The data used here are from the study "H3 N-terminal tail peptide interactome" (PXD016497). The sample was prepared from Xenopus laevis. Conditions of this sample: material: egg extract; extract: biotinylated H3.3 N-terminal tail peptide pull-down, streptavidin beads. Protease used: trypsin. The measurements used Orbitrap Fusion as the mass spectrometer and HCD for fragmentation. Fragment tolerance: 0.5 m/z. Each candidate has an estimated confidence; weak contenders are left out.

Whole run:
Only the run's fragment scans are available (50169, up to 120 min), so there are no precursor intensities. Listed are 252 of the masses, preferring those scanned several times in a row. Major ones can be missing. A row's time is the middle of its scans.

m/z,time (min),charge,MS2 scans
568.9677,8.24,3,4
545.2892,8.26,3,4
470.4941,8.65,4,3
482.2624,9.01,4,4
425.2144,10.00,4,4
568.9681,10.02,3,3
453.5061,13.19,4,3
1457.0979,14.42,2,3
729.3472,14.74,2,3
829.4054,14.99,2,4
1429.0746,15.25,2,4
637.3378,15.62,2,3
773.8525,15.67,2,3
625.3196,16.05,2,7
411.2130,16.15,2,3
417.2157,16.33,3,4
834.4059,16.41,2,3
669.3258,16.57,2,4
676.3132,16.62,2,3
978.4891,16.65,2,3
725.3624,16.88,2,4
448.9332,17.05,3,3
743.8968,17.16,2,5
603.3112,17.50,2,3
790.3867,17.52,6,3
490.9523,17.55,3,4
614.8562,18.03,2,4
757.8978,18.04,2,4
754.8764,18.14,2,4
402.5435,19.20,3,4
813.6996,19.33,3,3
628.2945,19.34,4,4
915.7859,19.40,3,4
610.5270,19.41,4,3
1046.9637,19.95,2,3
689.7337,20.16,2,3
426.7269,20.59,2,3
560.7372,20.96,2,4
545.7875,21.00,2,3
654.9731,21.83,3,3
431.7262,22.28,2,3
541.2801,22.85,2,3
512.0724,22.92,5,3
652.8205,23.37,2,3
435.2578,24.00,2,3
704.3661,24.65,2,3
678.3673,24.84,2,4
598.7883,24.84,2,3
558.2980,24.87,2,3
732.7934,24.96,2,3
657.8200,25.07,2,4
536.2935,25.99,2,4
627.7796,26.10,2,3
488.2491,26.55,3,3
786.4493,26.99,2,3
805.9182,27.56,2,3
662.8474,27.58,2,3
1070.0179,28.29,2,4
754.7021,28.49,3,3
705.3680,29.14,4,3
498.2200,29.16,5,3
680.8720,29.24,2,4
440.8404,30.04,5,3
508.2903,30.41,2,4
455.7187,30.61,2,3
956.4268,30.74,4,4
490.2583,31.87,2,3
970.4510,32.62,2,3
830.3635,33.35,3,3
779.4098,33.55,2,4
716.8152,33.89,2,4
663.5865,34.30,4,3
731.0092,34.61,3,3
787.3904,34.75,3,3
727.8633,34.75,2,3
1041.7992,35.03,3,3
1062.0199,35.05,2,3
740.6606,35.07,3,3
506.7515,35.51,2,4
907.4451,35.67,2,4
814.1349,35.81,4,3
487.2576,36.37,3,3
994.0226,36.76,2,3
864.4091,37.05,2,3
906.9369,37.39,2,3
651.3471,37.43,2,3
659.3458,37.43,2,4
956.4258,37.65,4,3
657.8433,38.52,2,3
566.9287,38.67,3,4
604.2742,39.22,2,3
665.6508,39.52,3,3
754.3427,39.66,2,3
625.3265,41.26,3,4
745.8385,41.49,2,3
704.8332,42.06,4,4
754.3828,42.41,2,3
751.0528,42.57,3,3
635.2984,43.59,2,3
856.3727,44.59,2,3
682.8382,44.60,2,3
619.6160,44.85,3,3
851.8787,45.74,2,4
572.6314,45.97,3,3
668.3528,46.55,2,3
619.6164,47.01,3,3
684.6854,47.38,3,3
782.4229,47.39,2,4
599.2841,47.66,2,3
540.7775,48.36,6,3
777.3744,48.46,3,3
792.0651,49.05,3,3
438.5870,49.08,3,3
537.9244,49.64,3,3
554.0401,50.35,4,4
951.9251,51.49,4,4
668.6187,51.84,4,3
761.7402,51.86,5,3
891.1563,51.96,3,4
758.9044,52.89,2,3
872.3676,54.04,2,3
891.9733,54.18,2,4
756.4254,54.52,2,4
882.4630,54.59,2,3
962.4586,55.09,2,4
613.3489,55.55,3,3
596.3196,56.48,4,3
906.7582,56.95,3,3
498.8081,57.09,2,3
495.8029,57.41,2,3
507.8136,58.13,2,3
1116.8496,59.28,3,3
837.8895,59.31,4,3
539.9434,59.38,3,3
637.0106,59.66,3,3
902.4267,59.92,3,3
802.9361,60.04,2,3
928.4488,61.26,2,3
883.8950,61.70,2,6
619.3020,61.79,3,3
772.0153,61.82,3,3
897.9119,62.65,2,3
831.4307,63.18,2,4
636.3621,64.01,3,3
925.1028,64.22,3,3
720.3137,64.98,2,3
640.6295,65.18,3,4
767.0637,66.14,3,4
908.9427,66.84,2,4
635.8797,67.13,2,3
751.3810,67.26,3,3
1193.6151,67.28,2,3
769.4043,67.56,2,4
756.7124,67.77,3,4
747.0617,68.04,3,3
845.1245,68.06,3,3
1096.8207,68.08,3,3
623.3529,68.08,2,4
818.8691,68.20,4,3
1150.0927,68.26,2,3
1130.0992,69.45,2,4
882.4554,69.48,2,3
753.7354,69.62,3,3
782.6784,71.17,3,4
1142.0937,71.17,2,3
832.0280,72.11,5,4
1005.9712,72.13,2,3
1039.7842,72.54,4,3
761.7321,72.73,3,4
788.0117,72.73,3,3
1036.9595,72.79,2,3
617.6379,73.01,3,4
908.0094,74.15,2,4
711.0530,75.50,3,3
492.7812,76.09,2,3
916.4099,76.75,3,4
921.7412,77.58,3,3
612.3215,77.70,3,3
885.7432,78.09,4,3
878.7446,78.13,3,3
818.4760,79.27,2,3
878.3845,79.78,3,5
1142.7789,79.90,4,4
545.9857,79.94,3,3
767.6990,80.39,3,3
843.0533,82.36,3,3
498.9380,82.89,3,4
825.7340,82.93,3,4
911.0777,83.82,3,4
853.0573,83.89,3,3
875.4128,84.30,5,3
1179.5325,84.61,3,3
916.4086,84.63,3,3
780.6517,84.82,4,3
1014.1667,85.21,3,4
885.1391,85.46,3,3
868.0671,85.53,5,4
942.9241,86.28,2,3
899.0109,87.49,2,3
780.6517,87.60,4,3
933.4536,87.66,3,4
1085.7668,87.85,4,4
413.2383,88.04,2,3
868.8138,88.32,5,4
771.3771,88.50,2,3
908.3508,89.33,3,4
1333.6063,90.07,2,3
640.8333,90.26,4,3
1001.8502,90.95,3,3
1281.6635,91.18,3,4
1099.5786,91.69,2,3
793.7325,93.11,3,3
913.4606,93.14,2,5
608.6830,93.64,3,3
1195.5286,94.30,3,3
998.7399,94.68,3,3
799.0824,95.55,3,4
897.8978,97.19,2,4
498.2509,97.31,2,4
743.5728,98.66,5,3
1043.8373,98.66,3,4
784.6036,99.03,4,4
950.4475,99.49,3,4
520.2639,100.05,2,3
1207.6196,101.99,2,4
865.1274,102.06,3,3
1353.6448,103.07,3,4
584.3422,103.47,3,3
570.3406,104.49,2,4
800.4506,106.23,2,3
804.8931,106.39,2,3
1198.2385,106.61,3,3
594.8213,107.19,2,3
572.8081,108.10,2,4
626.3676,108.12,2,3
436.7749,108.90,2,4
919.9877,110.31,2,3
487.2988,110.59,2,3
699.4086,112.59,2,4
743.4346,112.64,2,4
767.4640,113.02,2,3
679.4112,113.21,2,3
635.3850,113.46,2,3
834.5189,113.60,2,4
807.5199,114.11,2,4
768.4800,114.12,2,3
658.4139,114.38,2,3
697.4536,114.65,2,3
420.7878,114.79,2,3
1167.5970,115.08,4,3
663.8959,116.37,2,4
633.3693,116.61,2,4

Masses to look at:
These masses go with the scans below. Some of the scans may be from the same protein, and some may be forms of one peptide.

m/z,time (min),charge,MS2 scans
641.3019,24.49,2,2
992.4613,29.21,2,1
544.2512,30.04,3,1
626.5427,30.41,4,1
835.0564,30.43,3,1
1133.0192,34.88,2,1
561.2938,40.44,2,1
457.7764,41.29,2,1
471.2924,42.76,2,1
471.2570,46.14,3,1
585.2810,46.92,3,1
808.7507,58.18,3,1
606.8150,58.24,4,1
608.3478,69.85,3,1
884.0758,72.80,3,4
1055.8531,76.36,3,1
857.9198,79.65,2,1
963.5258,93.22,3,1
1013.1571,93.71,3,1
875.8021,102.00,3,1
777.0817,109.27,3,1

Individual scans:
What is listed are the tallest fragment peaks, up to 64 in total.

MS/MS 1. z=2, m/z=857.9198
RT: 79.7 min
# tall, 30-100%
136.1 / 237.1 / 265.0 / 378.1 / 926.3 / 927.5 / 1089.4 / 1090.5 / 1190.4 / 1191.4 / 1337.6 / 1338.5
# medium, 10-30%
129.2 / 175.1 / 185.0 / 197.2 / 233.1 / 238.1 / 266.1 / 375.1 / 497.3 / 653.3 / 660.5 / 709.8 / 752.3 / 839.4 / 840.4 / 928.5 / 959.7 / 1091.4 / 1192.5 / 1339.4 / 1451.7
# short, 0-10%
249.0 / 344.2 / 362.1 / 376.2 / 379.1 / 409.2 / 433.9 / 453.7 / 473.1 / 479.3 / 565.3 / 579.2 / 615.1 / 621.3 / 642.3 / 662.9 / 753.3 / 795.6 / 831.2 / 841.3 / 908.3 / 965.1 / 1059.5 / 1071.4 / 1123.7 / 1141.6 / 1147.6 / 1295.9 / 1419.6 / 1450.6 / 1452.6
Peptide: TYLFTYSSVYDSIR
Confidence in the match: very strong, 99%
Protein: Eukaryotic translation initiation factor 3 subunit C (eif3c, Q4QR58)
Assignments:
| m/z | ion |
|---|---|
| 136.1 | imm(Y) |
| 175.1 | y1 |
| 237.1 | a2 |
| 265.0 | b2 |
| 375.1 | y3 |
| 378.1 | b3 |
| 379.1 | b3 13C |
| 473.1 | y4-NH3 |
| 497.3 | a4 |
| 653.3 | y5 |
| 660.5 | y11-H2O++ |
| 752.3 | y6 |
| 753.3 | y6 13C |
| 839.4 | y7 |
| 840.4 | y7 13C |
| 908.3 | y8-H2O |
| 926.3 | y8 |
| 927.5 | y8 13C |
| 1071.4 | y9-H2O |
| 1089.4 | y9 |
| 1090.5 | y9 13C |
| 1190.4 | y10 |
| 1191.4 | y10 13C |
| 1337.6 | y11 |
| 1450.6 | y12 |

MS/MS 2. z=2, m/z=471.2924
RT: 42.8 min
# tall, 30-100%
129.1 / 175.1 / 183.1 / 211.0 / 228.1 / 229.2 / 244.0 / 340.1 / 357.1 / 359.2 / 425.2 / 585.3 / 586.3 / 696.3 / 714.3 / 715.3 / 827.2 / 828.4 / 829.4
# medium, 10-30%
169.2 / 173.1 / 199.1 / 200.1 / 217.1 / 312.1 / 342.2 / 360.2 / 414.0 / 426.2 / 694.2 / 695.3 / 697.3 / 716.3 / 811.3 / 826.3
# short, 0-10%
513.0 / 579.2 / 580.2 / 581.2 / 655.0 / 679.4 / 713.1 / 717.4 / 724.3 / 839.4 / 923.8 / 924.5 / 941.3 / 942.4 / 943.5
Peptide: LNEILLAR
Confidence in the match: very strong, 99%
Protein: Eukaryotic translation initiation factor 3 subunit C (eif3c, Q4QR58)
Assignments:
| m/z | ion |
|---|---|
| 175.1 | y1 |
| 200.1 | a2 |
| 211.0 | b2-NH3 |
| 228.1 | b2 |
| 340.1 | b3-NH3 |
| 342.2 | y3-NH3 |
| 357.1 | b3 |
| 359.2 | y3 |
| 360.2 | y3 13C |
| 585.3 | y5 |
| 586.3 | y5 13C |
| 679.4 | b6-NH3 |
| 696.3 | b6 |
| 697.3 | b6 13C |
| 714.3 | y6 |
| 715.3 | y6 13C |
| 811.3 | y7-NH3 |
| 828.4 | y7 |
| 829.4 | y7 13C |

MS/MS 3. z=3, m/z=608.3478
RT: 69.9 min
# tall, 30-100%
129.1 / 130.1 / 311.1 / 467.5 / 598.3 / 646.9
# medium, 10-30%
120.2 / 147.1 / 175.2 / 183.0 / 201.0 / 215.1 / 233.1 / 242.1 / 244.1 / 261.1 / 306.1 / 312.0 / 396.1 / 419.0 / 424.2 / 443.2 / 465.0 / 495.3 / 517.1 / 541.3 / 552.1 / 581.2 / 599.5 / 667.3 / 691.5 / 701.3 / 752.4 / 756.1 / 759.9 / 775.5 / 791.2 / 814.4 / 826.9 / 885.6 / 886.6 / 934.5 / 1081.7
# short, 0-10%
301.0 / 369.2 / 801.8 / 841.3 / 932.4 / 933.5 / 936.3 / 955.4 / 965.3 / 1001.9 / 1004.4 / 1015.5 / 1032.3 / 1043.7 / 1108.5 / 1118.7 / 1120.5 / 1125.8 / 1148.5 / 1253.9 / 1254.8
Peptide: EAQIQGDPVALAIKELK
Confidence in the match: very strong, 99%
Protein: Ribosome quality control complex subunit NEMF (nemf.L, A0A1L8F9T4)
Assignments:
| m/z | ion |
|---|---|
| 129.1 | y1-H2O |
| 147.1 | y1 |
| 183.0 | b2-H2O |
| 201.0 | b2 |
| 242.1 | y2-H2O |
| 301.0 | a3 |
| 311.1 | b3-H2O |
| 424.2 | b4-H2O |
| 443.2 | y8++ |
| 517.1 | y4 |
| 541.3 | y10++ |
| 552.1 | b5-H2O |
| 691.5 | y13++ |
| 701.3 | y6 |
| 814.4 | y7 |
| 885.6 | y8 |
| 1081.7 | y10 |
| 1253.9 | y12 |
| 1254.8 | y12 13C |

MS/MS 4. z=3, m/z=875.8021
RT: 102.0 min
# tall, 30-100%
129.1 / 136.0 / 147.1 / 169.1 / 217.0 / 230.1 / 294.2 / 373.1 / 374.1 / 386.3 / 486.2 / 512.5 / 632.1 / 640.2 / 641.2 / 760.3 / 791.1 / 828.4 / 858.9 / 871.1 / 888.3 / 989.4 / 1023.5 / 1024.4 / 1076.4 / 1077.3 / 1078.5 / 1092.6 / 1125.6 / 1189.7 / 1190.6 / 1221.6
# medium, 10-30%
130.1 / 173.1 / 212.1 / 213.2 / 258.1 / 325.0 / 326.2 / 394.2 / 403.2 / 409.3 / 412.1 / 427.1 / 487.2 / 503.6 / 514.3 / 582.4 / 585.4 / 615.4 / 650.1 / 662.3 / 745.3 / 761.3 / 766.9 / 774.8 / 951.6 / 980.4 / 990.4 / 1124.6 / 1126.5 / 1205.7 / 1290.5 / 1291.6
Peptide: MLQLPNLSLDPLTISTQQTQQQK
Confidence in the match: very strong, 99%
Protein: Ubiquitin-associated protein 2 isoform X1 (ubap2.S, A0A8J0U316)
Assignments:
| m/z | ion |
|---|---|
| 147.1 | y1 |
| 217.0 | a2 |
| 258.1 | y2-NH3 |
| 373.1 | b3 |
| 374.1 | b3 13C |
| 403.2 | y3 |
| 486.2 | b4 |
| 632.1 | y5 |
| 760.3 | y6 |
| 761.3 | y6 13C |
| 888.3 | y7 |
| 989.4 | y8 |
| 990.4 | y8 13C |
| 1076.4 | y9 |
| 1077.3 | y9 13C |
| 1125.6 | b10 |
| 1126.5 | b10 13C |
| 1189.7 | y10 |
| 1190.6 | y10 13C |
| 1290.5 | y11 |

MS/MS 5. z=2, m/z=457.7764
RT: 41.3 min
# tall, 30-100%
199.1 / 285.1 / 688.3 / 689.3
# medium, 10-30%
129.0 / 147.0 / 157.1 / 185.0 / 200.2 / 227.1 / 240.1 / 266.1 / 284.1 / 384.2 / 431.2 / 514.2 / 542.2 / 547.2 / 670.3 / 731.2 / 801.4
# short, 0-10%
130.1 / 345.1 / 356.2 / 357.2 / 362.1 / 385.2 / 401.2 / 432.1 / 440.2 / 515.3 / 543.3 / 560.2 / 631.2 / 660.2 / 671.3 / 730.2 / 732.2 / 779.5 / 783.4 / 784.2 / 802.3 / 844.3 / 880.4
Peptide: ILKEFHK
Confidence in the match: very strong, 99%
Protein: DEP domain-containing protein 4 (depdc4.L, A0A1L8GY04)
Assignments:
| m/z | ion |
|---|---|
| 129.0 | y1-H2O |
| 147.0 | y1 |
| 199.1 | a2 |
| 227.1 | b2 |
| 266.1 | y2-H2O |
| 284.1 | y2 |
| 345.1 | y5++ |
| 401.2 | y6++ |
| 431.2 | y3 |
| 432.1 | y3 13C |
| 542.2 | y4-H2O |
| 560.2 | y4 |
| 631.2 | b5 |
| 670.3 | y5-H2O |
| 688.3 | y5 |
| 783.4 | y6-H2O |
| 801.4 | y6 |
| 802.3 | y6 13C |

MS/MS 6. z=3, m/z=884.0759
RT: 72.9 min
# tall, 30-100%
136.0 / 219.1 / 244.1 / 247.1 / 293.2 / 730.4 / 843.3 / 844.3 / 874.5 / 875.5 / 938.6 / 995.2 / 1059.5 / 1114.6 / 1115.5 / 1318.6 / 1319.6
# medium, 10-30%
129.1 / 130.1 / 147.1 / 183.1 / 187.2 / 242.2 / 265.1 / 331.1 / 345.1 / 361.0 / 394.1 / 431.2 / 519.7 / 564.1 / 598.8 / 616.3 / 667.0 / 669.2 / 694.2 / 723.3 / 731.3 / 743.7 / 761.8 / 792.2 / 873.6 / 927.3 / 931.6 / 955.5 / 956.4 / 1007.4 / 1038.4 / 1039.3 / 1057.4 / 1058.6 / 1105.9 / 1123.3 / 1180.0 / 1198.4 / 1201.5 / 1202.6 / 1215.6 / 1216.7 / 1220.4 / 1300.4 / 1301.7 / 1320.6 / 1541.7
Peptide: no peptide assigned

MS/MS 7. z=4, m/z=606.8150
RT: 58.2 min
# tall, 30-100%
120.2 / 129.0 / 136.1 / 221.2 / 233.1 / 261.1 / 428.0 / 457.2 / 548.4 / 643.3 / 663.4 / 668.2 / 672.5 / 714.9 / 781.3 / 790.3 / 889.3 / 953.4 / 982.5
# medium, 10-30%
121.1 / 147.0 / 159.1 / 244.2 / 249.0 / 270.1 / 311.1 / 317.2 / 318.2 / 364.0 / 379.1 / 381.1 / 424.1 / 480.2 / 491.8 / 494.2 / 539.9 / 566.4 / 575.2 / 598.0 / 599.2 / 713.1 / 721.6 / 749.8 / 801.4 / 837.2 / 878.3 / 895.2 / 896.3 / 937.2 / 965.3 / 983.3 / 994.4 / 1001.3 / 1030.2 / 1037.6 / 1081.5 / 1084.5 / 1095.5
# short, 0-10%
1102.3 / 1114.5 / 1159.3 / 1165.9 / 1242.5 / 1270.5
Peptide: LKPHEFQGGTFTVSNLGMYGIK
Confidence in the match: very strong, 99%
Protein: Acetyltransferase component of pyruvate dehydrogenase complex (dlat.L, A0AUS4)
Assignments:
| m/z | ion |
|---|---|
| 129.0 | y1-H2O |
| 136.1 | imm(Y) |
| 147.0 | y1 |
| 159.1 | y3++ |
| 311.1 | a3 |
| 317.2 | y3 |
| 480.2 | y4 |
| 491.8 | y9++ |
| 548.4 | b10++ |
| 663.4 | b12-H2O++ |
| 668.2 | y6 |
| 672.5 | b12++ |
| 781.3 | y7 |
| 837.2 | y16++ |
| 878.3 | y8-NH3 |
| 895.2 | y8 |
| 982.5 | y9 |
| 983.3 | y9 13C |
| 994.4 | b9 |
| 1081.5 | y10 |
| 1095.5 | b10 |
| 1242.5 | b11 |

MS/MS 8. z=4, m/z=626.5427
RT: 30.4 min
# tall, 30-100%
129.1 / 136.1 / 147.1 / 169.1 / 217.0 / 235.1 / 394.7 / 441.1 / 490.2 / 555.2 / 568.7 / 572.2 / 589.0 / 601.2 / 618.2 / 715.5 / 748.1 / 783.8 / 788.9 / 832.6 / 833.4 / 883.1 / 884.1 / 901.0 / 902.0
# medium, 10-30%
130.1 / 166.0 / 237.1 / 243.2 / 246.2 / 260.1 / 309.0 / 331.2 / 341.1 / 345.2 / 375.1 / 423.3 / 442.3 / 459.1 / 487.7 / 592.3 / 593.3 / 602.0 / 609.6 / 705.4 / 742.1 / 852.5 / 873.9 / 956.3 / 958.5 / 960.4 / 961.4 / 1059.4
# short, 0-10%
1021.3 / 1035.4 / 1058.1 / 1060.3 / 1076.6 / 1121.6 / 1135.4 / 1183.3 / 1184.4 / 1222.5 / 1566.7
Peptide: IMQNTDPHSQEYVDNLKDEAR
Confidence in the match: very strong, 99%
Protein: Eukaryotic translation initiation factor 3 subunit C (eif3c, Q4QR58)
Assignments:
| m/z | ion |
|---|---|
| 136.1 | imm(Y) |
| 217.0 | a2 |
| 246.2 | y2 |
| 345.2 | a3 |
| 375.1 | y3 |
| 423.3 | y7++ |
| 490.2 | y4 |
| 568.7 | y14+++ |
| 601.2 | y15+++ |
| 618.2 | y5 |
| 783.8 | y13++ |
| 852.5 | y14++ |
| 901.0 | y15++ |
| 958.5 | y16++ |
| 960.4 | y8 |
| 961.4 | y8 13C |
| 1059.4 | y9 |
| 1060.3 | y9 13C |
| 1135.4 | b10-NH3 |
| 1222.5 | y10 |
| 1566.7 | y13 |

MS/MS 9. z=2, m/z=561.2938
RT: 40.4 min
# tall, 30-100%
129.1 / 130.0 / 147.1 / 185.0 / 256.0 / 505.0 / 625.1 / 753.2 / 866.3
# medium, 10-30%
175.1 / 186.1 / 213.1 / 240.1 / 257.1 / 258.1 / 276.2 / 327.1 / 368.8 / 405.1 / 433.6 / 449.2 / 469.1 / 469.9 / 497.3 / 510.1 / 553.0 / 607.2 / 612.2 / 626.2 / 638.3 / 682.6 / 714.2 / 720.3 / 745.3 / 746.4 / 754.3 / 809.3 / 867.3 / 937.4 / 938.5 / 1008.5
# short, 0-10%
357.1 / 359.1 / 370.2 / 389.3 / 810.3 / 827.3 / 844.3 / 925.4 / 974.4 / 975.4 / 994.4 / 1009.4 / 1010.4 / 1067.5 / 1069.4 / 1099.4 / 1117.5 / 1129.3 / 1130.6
Peptide: (ac)-AAALKDSFEK
Confidence in the match: very strong, 99%
Protein: Receptor expression-enhancing protein (reep5.L, Q3KQ84)
Assignments:
| m/z | ion |
|---|---|
| 129.1 | y1-H2O |
| 147.1 | y1 |
| 185.0 | b2 |
| 256.0 | b3 |
| 258.1 | y2-H2O |
| 276.2 | y2 |
| 405.1 | y3-H2O |
| 433.6 | y7++ |
| 497.3 | b5 |
| 505.0 | y9++ |
| 510.1 | y4 |
| 607.2 | y5-H2O |
| 612.2 | b6 |
| 625.1 | y5 |
| 626.2 | y5 13C |
| 753.2 | y6 |
| 754.3 | y6 13C |
| 866.3 | y7 |
| 867.3 | y7 13C |
| 937.4 | y8 |
| 975.4 | b9 |
| 1008.5 | y9 |
| 1009.4 | y9 13C |

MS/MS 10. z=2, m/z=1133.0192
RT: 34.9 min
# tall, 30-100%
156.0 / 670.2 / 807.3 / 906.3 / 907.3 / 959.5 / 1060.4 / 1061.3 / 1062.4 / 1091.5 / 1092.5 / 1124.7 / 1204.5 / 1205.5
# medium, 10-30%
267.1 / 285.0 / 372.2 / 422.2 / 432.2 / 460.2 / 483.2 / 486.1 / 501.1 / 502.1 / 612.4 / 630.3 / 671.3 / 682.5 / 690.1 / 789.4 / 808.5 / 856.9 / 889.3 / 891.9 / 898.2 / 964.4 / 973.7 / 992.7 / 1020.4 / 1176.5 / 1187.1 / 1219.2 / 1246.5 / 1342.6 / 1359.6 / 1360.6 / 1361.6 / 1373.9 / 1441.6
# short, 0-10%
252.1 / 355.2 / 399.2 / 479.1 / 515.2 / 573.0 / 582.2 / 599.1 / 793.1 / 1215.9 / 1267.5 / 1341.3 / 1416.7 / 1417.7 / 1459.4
Peptide: SLFHNAHVNALPNGYEESEH
Confidence in the match: very strong, 99%
Protein: Cytochrome c oxidase subunit (cox6a1.L, Q4FZP3)
Assignments:
| m/z | ion |
|---|---|
| 156.0 | y1 |
| 285.0 | y2 |
| 483.2 | y4-H2O |
| 501.1 | y4 |
| 582.2 | b5-NH3 |
| 599.1 | b5 |
| 670.2 | b6 |
| 671.3 | b6 13C |
| 789.4 | y14-H2O++ or b7-H2O |
| 793.1 | y6 |
| 807.3 | b7 |
| 808.5 | b7 13C |
| 889.3 | b8-NH3 |
| 906.3 | b8 |
| 959.5 | y17++ |
| 964.4 | y8 |
| 1020.4 | b9 |
| 1061.3 | y9 |
| 1062.4 | y9 13C |
| 1091.5 | b10 |
| 1092.5 | b10 13C |
| 1124.7 | precursor-NH3++ |
| 1176.5 | a11 |
| 1204.5 | b11 |
| 1359.6 | y12 |
| 1441.6 | y13-NH3 |

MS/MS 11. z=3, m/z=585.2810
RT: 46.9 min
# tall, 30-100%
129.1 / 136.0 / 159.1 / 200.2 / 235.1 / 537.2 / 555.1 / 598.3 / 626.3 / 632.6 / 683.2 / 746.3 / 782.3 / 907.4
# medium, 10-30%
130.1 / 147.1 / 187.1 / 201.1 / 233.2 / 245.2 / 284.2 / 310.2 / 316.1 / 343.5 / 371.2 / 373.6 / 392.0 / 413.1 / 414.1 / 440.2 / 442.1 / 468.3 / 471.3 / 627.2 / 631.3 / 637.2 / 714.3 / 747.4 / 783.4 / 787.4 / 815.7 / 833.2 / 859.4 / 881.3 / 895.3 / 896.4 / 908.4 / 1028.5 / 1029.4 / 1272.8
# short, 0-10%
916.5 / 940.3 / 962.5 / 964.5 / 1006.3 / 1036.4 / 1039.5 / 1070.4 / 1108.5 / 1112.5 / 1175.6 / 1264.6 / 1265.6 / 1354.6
Peptide: KEEEDTYLDLFSHK
Confidence in the match: very strong, 99%
Protein: KH domain-containing, RNA-binding, signal transduction-associated protein 1 (XELAEV_18015216mg, A0A974HVR4)
Assignments:
| m/z | ion |
|---|---|
| 129.1 | y1-H2O |
| 136.0 | imm(Y) |
| 147.1 | y1 |
| 284.2 | y2 |
| 316.1 | b5++ or y5++ |
| 371.2 | y3 |
| 373.6 | y6++ |
| 631.3 | y5 |
| 683.2 | b11-H2O++ |
| 714.3 | b6-H2O |
| 746.3 | y6 |
| 747.4 | y6 13C |
| 859.4 | y7 |
| 895.3 | b7 |
| 896.4 | b7 13C |

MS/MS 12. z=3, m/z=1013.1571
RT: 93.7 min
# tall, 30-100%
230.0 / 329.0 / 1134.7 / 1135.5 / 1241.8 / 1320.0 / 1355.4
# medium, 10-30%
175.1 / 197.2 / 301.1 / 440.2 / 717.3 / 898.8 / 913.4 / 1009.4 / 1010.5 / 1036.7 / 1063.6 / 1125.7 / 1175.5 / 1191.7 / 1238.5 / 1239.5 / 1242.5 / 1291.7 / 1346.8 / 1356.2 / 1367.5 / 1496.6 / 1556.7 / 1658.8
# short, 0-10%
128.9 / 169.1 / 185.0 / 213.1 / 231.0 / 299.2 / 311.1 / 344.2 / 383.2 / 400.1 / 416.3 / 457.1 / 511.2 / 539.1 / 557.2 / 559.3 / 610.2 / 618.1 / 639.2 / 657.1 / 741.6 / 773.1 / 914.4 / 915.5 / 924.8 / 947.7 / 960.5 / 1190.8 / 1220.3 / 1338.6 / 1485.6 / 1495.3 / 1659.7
Peptide: DNVAGVTLPVFEHYQEGGDSYELTGLAR
Confidence in the match: very strong, 99%
Protein: V-type proton ATPase subunit D (XELAEV_18040150mg, A0A974C902)
Assignments:
| m/z | ion |
|---|---|
| 175.1 | y1 |
| 230.0 | b2 |
| 301.1 | a3 |
| 311.1 | b3-H2O |
| 329.0 | b3 |
| 383.2 | b4-NH3 |
| 400.1 | b4 |
| 416.3 | y4 |
| 457.1 | b5 |
| 539.1 | b6-NH3 |
| 557.2 | b11++ |
| 639.2 | b7-H2O |
| 898.8 | y16++ |
| 1009.4 | y9 |
| 1010.5 | y9 13C |
| 1036.7 | y18++ |
| 1134.7 | y20++ |
| 1238.5 | y12 |
| 1241.8 | y22++ |
| 1242.5 | b12 |
| 1320.0 | y24++ |
| 1355.4 | y25++ |
| 1367.5 | y13 |
| 1658.8 | y15 |
| 1659.7 | y15 13C |

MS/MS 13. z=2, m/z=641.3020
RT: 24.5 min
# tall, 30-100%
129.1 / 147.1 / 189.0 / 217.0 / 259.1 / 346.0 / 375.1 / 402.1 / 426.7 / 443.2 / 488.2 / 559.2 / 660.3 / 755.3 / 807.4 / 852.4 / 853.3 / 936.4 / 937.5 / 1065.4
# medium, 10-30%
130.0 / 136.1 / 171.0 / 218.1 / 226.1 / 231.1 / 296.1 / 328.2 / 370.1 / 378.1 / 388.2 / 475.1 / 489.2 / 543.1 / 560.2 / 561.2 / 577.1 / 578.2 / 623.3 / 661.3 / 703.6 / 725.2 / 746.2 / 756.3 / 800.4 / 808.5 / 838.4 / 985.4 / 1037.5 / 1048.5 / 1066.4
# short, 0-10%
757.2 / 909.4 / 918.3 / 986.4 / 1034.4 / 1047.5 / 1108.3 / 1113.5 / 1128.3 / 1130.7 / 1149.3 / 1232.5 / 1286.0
Peptide: SEEEFTAINNK
Confidence in the match: very strong, 99%
Protein: Lysine--tRNA ligase (kars1.L, A0A8J0UYY4)
Assignments:
| m/z | ion |
|---|---|
| 129.1 | y1-H2O |
| 147.1 | y1 |
| 189.0 | a2 |
| 217.0 | b2 |
| 328.2 | b3-H2O |
| 346.0 | b3 |
| 375.1 | y3 |
| 475.1 | b4 |
| 488.2 | y4 |
| 559.2 | y5 |
| 560.2 | y5 13C |
| 660.3 | y6 |
| 661.3 | y6 13C |
| 807.4 | y7 |
| 808.5 | y7 13C |
| 918.3 | y8-H2O |
| 936.4 | y8 |
| 1047.5 | y9-H2O |
| 1048.5 | y9-NH3 |
| 1065.4 | y9 |
| 1066.4 | y9 13C |

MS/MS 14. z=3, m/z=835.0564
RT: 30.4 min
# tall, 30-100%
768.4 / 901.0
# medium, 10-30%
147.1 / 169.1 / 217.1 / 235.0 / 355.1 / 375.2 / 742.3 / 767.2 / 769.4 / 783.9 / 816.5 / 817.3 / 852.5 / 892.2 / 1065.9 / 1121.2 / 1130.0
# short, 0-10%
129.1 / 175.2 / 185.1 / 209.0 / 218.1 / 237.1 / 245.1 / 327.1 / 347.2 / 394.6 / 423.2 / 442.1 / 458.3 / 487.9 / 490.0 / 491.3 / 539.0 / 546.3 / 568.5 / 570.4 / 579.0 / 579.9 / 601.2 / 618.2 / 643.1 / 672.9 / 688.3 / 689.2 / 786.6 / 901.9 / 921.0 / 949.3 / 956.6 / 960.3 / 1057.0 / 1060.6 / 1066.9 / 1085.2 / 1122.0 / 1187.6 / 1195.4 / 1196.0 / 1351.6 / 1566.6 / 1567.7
The same neutral mass as scan 8, in a different charge state and at about the same time. Shared peaks include scan 8's y4, y5, y7++, y8, y13, y13++, y14++ and y15++.
Peptide: IMQNTDPHSQEYVDNLKDEAR
Confidence in the match: very strong, 99%
Protein: Eukaryotic translation initiation factor 3 subunit C (eif3c, Q4QR58)
Assignments:
| m/z | ion |
|---|---|
| 175.2 | y1 |
| 217.1 | a2 |
| 245.1 | b2 |
| 355.1 | b3-H2O |
| 375.2 | y3 |
| 423.2 | y7++ |
| 490.0 | y4 |
| 618.2 | y5 |
| 783.9 | y13++ |
| 852.5 | y14++ |
| 901.0 | y15++ |
| 960.3 | y8 |
| 1065.9 | y18++ |
| 1130.0 | y19++ or b19++ |
| 1195.4 | y20++ |
| 1351.6 | y11 |
| 1566.6 | y13 |
| 1567.7 | y13 13C |

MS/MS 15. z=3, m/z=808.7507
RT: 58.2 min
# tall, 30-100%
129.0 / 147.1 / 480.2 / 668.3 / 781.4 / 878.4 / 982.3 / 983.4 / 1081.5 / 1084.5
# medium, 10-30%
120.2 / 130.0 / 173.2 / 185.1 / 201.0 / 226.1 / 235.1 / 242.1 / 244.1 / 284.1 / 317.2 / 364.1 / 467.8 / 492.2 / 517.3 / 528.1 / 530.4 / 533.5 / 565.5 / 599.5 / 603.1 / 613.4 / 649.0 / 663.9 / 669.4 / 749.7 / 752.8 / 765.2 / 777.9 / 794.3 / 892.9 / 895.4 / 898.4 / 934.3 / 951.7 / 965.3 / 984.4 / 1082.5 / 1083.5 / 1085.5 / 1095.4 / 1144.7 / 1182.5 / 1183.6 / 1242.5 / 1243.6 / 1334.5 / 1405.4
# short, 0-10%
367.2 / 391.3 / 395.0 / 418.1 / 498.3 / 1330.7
The same neutral mass as scan 7, at another charge and at about the same time. Recurring here: that scan's y1, y3, y4, y6, y7, y8, y9 and y10.
Peptide: LKPHEFQGGTFTVSNLGMYGIK
Confidence in the match: very strong, 99%
Protein: Acetyltransferase component of pyruvate dehydrogenase complex (dlat.L, A0AUS4)
Assignments:
| m/z | ion |
|---|---|
| 129.0 | y1-H2O |
| 147.1 | y1 |
| 242.1 | b2 |
| 317.2 | y3 |
| 391.3 | y7++ |
| 480.2 | y4 |
| 668.3 | y6 |
| 669.4 | y6 13C |
| 781.4 | y7 |
| 895.4 | y8 |
| 898.4 | b17-H2O++ |
| 982.3 | y9 |
| 983.4 | y9 13C |
| 1081.5 | y10 |
| 1082.5 | y10 13C |
| 1095.4 | b10 |
| 1182.5 | y11 |
| 1242.5 | b11 |
| 1243.6 | b11 13C |

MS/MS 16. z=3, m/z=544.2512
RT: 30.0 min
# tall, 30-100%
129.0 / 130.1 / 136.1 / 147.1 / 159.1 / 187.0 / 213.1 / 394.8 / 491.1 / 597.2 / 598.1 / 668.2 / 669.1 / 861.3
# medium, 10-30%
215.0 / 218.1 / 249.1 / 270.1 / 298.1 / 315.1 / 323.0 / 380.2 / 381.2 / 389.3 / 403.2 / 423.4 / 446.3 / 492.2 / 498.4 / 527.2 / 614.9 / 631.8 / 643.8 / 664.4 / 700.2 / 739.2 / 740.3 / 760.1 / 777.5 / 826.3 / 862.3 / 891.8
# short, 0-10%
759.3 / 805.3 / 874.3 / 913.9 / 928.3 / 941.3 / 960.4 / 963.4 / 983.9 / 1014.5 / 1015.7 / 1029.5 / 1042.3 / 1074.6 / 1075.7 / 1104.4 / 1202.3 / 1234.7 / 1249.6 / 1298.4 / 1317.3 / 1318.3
Peptide: WKPDYDSAASEYAK
Confidence in the match: very strong, 99%
Protein: Gamma-soluble NSF attachment protein (napg.L, Q2VPG7)
Assignments:
| m/z | ion |
|---|---|
| 129.0 | y1-H2O |
| 136.1 | imm(Y) |
| 147.1 | y1 |
| 159.1 | imm(W) |
| 218.1 | y2 |
| 298.1 | b2-NH3 |
| 315.1 | b2 |
| 381.2 | y3 |
| 403.2 | b6++ |
| 527.2 | b4 |
| 597.2 | y5 |
| 668.2 | y6 |
| 669.1 | y6 13C |
| 739.2 | y7 |
| 805.3 | b6 |
| 826.3 | y8 |
| 941.3 | y9 |
| 963.4 | b8 |
| 1104.4 | y10 |

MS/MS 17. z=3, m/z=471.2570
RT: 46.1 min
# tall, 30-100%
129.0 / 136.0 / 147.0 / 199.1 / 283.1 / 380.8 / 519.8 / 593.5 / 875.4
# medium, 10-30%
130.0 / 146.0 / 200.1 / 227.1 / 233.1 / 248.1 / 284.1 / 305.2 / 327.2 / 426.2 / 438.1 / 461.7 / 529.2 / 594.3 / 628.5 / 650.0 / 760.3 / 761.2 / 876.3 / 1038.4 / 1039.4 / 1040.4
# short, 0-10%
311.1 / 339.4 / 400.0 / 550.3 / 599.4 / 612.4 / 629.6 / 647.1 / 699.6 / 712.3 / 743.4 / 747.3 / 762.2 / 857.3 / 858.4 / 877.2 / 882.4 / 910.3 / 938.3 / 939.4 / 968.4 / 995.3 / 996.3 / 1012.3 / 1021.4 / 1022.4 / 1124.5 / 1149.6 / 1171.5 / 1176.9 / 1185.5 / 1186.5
Peptide: LIFYDLRGEGTK
Confidence in the match: very strong, 99%
Protein: Lysine--tRNA ligase (kars1.L, A0A8J0UYY4)
Assignments:
| m/z | ion |
|---|---|
| 129.0 | y1-H2O |
| 136.0 | imm(Y) |
| 147.0 | y1 |
| 199.1 | a2 |
| 227.1 | b2 |
| 248.1 | y2 |
| 305.2 | y3 |
| 380.8 | y7++ |
| 438.1 | y8++ |
| 461.7 | b7++ |
| 519.8 | y9++ |
| 593.5 | y10++ |
| 650.0 | y11++ |
| 743.4 | y7-NH3 |
| 747.3 | b6-H2O |
| 760.3 | y7 |
| 761.2 | y7 13C |
| 857.3 | y8-H2O |
| 875.4 | y8 |
| 876.3 | y8 13C |
| 1021.4 | y9-NH3 |
| 1038.4 | y9 |
| 1185.5 | y10 |
| 1186.5 | y10 13C |

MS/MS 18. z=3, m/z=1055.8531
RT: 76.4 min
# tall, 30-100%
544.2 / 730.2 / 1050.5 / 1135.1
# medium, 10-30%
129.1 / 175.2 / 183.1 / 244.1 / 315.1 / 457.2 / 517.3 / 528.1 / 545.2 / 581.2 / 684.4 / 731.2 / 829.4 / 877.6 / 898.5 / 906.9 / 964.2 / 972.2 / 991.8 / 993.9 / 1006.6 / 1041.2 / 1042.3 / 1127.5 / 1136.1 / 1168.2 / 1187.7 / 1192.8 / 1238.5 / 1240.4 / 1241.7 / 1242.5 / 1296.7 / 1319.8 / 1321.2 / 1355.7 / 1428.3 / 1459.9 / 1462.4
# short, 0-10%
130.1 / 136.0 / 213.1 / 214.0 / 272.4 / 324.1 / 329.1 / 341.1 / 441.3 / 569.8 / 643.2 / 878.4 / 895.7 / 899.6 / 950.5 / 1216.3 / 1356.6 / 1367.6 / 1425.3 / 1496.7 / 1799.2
Compared with scan 12, the neutral mass is about 128.09 Da heavier. The peaks in common include scan 12's y1, y12, y13 and y24++. Shifted by that mass: scan 12's b3 to 457.2 (b4 here).
Peptide: KDNVAGVTLPVFEHYQEGGDSYELTGLAR
Confidence in the match: strong, 90%
Protein: V-type proton ATPase subunit D (XELAEV_18040150mg, A0A974C902)
Assignments:
| m/z | ion |
|---|---|
| 136.0 | imm(Y) |
| 175.2 | y1 |
| 244.1 | b2 |
| 341.1 | b3-NH3 or y3-H2O |
| 457.2 | b4 |
| 517.3 | y5 |
| 684.4 | b7 |
| 898.5 | b9 or y16++ |
| 1238.5 | y12 |
| 1241.7 | b12 or y22++ |
| 1319.8 | y24++ |
| 1367.6 | y13 |
| 1496.7 | b28++ |

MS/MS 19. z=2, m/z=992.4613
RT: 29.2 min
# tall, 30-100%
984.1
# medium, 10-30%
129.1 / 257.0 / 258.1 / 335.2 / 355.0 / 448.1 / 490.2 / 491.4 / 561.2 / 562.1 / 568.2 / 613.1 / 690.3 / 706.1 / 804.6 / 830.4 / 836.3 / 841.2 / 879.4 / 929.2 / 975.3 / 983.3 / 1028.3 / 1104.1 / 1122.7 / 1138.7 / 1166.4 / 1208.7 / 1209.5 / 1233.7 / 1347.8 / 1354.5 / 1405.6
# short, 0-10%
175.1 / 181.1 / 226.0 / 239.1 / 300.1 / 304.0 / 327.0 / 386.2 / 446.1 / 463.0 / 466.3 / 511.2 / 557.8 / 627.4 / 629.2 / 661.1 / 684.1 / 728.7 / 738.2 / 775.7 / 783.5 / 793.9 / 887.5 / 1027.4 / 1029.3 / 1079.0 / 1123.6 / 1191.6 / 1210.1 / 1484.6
Peptide: QPSSTETDTVTFEASQQK
Confidence in the match: strong, 90%
Protein: Ubiquitin-associated protein 2 isoform X1 (ubap2.S, A0A8J0U316)
Assignments:
| m/z | ion |
|---|---|
| 129.1 | y1-H2O |
| 226.0 | b2 |
| 257.0 | y2-H2O |
| 386.2 | y3-NH3 |
| 490.2 | y4 |
| 561.2 | y5 |
| 613.1 | b6-NH3 |
| 627.4 | y11++ |
| 690.3 | y6 |
| 836.3 | y15++ |
| 929.2 | b9-H2O |
| 983.3 | precursor-H2O++ |
| 1028.3 | b10-H2O |
| 1029.3 | b10-H2O 13C |
| 1138.7 | y10 |
| 1354.5 | y12 |
| 1405.6 | b13-H2O |

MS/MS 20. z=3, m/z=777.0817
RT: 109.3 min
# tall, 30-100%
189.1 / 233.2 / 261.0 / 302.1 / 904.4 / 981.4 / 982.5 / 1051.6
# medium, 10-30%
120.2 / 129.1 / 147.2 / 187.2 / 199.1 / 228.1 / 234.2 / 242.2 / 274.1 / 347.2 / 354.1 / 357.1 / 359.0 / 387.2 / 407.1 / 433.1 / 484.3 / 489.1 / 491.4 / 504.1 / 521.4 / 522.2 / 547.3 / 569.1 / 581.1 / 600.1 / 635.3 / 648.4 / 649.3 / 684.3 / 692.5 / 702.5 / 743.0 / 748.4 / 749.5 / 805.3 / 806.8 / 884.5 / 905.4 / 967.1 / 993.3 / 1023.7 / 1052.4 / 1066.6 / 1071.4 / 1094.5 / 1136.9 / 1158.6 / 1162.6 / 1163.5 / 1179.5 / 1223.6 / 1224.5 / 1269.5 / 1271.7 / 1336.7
Peptide: MGILGDMFQLEIPTVHSIISK
Confidence in the match: very strong, 99%
Protein: Eukaryotic translation initiation factor 3 subunit C (eif3c, Q4QR58)
Assignments:
| m/z | ion |
|---|---|
| 189.1 | b2 |
| 274.1 | a3 or y5++ |
| 302.1 | b3 |
| 347.2 | y3 |
| 489.1 | y13+++ |
| 491.4 | y9++ |
| 547.3 | y5 |
| 684.3 | y6 |
| 884.5 | y8 |
| 981.4 | y9 |
| 982.5 | y9 13C |
| 993.3 | b9 |
| 1094.5 | y10 |
| 1223.6 | y11 |
| 1224.5 | y11 13C |
| 1336.7 | y12 |

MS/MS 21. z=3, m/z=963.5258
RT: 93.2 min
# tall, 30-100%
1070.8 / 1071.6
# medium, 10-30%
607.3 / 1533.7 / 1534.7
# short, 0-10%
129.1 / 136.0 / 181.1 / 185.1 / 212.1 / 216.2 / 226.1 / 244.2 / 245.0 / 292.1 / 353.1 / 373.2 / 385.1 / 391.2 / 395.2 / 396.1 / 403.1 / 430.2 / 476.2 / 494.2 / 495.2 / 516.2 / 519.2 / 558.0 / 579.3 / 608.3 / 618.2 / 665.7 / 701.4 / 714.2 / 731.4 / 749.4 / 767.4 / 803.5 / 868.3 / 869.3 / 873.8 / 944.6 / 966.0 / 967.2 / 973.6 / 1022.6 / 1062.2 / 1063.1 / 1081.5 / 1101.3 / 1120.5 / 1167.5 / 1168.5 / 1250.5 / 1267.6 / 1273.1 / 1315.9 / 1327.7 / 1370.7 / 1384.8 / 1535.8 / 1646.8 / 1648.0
Peptide: IAYQSSVPPAEVLPVAVSLVTNGHNGIR
Confidence in the match: strong, 90%
Protein: Ubiquitin-associated protein 2 isoform X1 (ubap2.S, A0A8J0U316)
Assignments:
| m/z | ion |
|---|---|
| 136.0 | imm(Y) |
| 185.1 | b2 |
| 476.2 | b4 |
| 731.4 | b7-H2O |
| 868.3 | y8 |
| 869.3 | y8 13C |
| 973.6 | y19++ |
| 1070.8 | y21++ |
| 1167.5 | y11 |
| 1168.5 | y11 13C |
| 1533.7 | y15 |
| 1534.7 | b15-NH3 |
| 1535.8 | b15-NH3 13C |
| 1646.8 | y16 |

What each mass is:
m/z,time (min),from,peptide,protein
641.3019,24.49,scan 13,SEEEFTAINNK,kars1.L
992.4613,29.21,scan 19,QPSSTETDTVTFEASQQK,ubap2.S
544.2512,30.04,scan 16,WKPDYDSAASEYAK,napg.L
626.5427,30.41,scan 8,IMQNTDPHSQEYVDNLKDEAR,eif3c
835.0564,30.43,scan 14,IMQNTDPHSQEYVDNLKDEAR,eif3c
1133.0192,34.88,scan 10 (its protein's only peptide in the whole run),SLFHNAHVNALPNGYEESEH,cox6a1.L (rests on one peptide)
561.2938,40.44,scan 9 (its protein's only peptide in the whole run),(ac)-AAALKDSFEK,reep5.L (rests on one peptide)
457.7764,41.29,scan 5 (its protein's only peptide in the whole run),ILKEFHK,depdc4.L (rests on one peptide)
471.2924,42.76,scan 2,LNEILLAR,eif3c
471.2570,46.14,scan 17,LIFYDLRGEGTK,kars1.L
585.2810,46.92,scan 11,KEEEDTYLDLFSHK,"KH domain-containing, RNA-binding, signal transduction-associated protein 1 (A0A974HVR4)"
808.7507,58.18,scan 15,LKPHEFQGGTFTVSNLGMYGIK,dlat.L
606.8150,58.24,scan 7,LKPHEFQGGTFTVSNLGMYGIK,dlat.L
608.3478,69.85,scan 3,EAQIQGDPVALAIKELK,nemf.L
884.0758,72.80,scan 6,not assigned,-
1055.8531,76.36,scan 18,KDNVAGVTLPVFEHYQEGGDSYELTGLAR,V-type proton ATPase subunit D (A0A974C902)
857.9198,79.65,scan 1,TYLFTYSSVYDSIR,eif3c
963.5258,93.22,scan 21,IAYQSSVPPAEVLPVAVSLVTNGHNGIR,ubap2.S
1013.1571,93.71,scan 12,DNVAGVTLPVFEHYQEGGDSYELTGLAR,V-type proton ATPase subunit D (A0A974C902)
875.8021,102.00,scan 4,MLQLPNLSLDPLTISTQQTQQQK,ubap2.S
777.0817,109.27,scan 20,MGILGDMFQLEIPTVHSIISK,eif3c

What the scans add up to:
- Scans 1, 2, 8, 14 and 20: 4 peptides of Eukaryotic translation initiation factor 3 subunit C (eif3c, Q4QR58). These scans cover residues 336-343, 461-481 and 792-826 of its 926 residues.
- Scans 4, 19 and 21: 3 peptides of Ubiquitin-associated protein 2 isoform X1 (ubap2.S, A0A8J0U316). These scans cover residues 347-364, 519-541 and 674-701 of its 1197 residues.
- Scans 12 and 18: 2 peptides of V-type proton ATPase subunit D (XELAEV_18040150mg, A0A974C902). These scans cover residues 160-188 of its 310 residues.
- Scans 13 and 17: 2 peptides of Lysine--tRNA ligase (kars1.L, A0A8J0UYY4). These scans cover residues 127-138 and 150-160 of its 578 residues.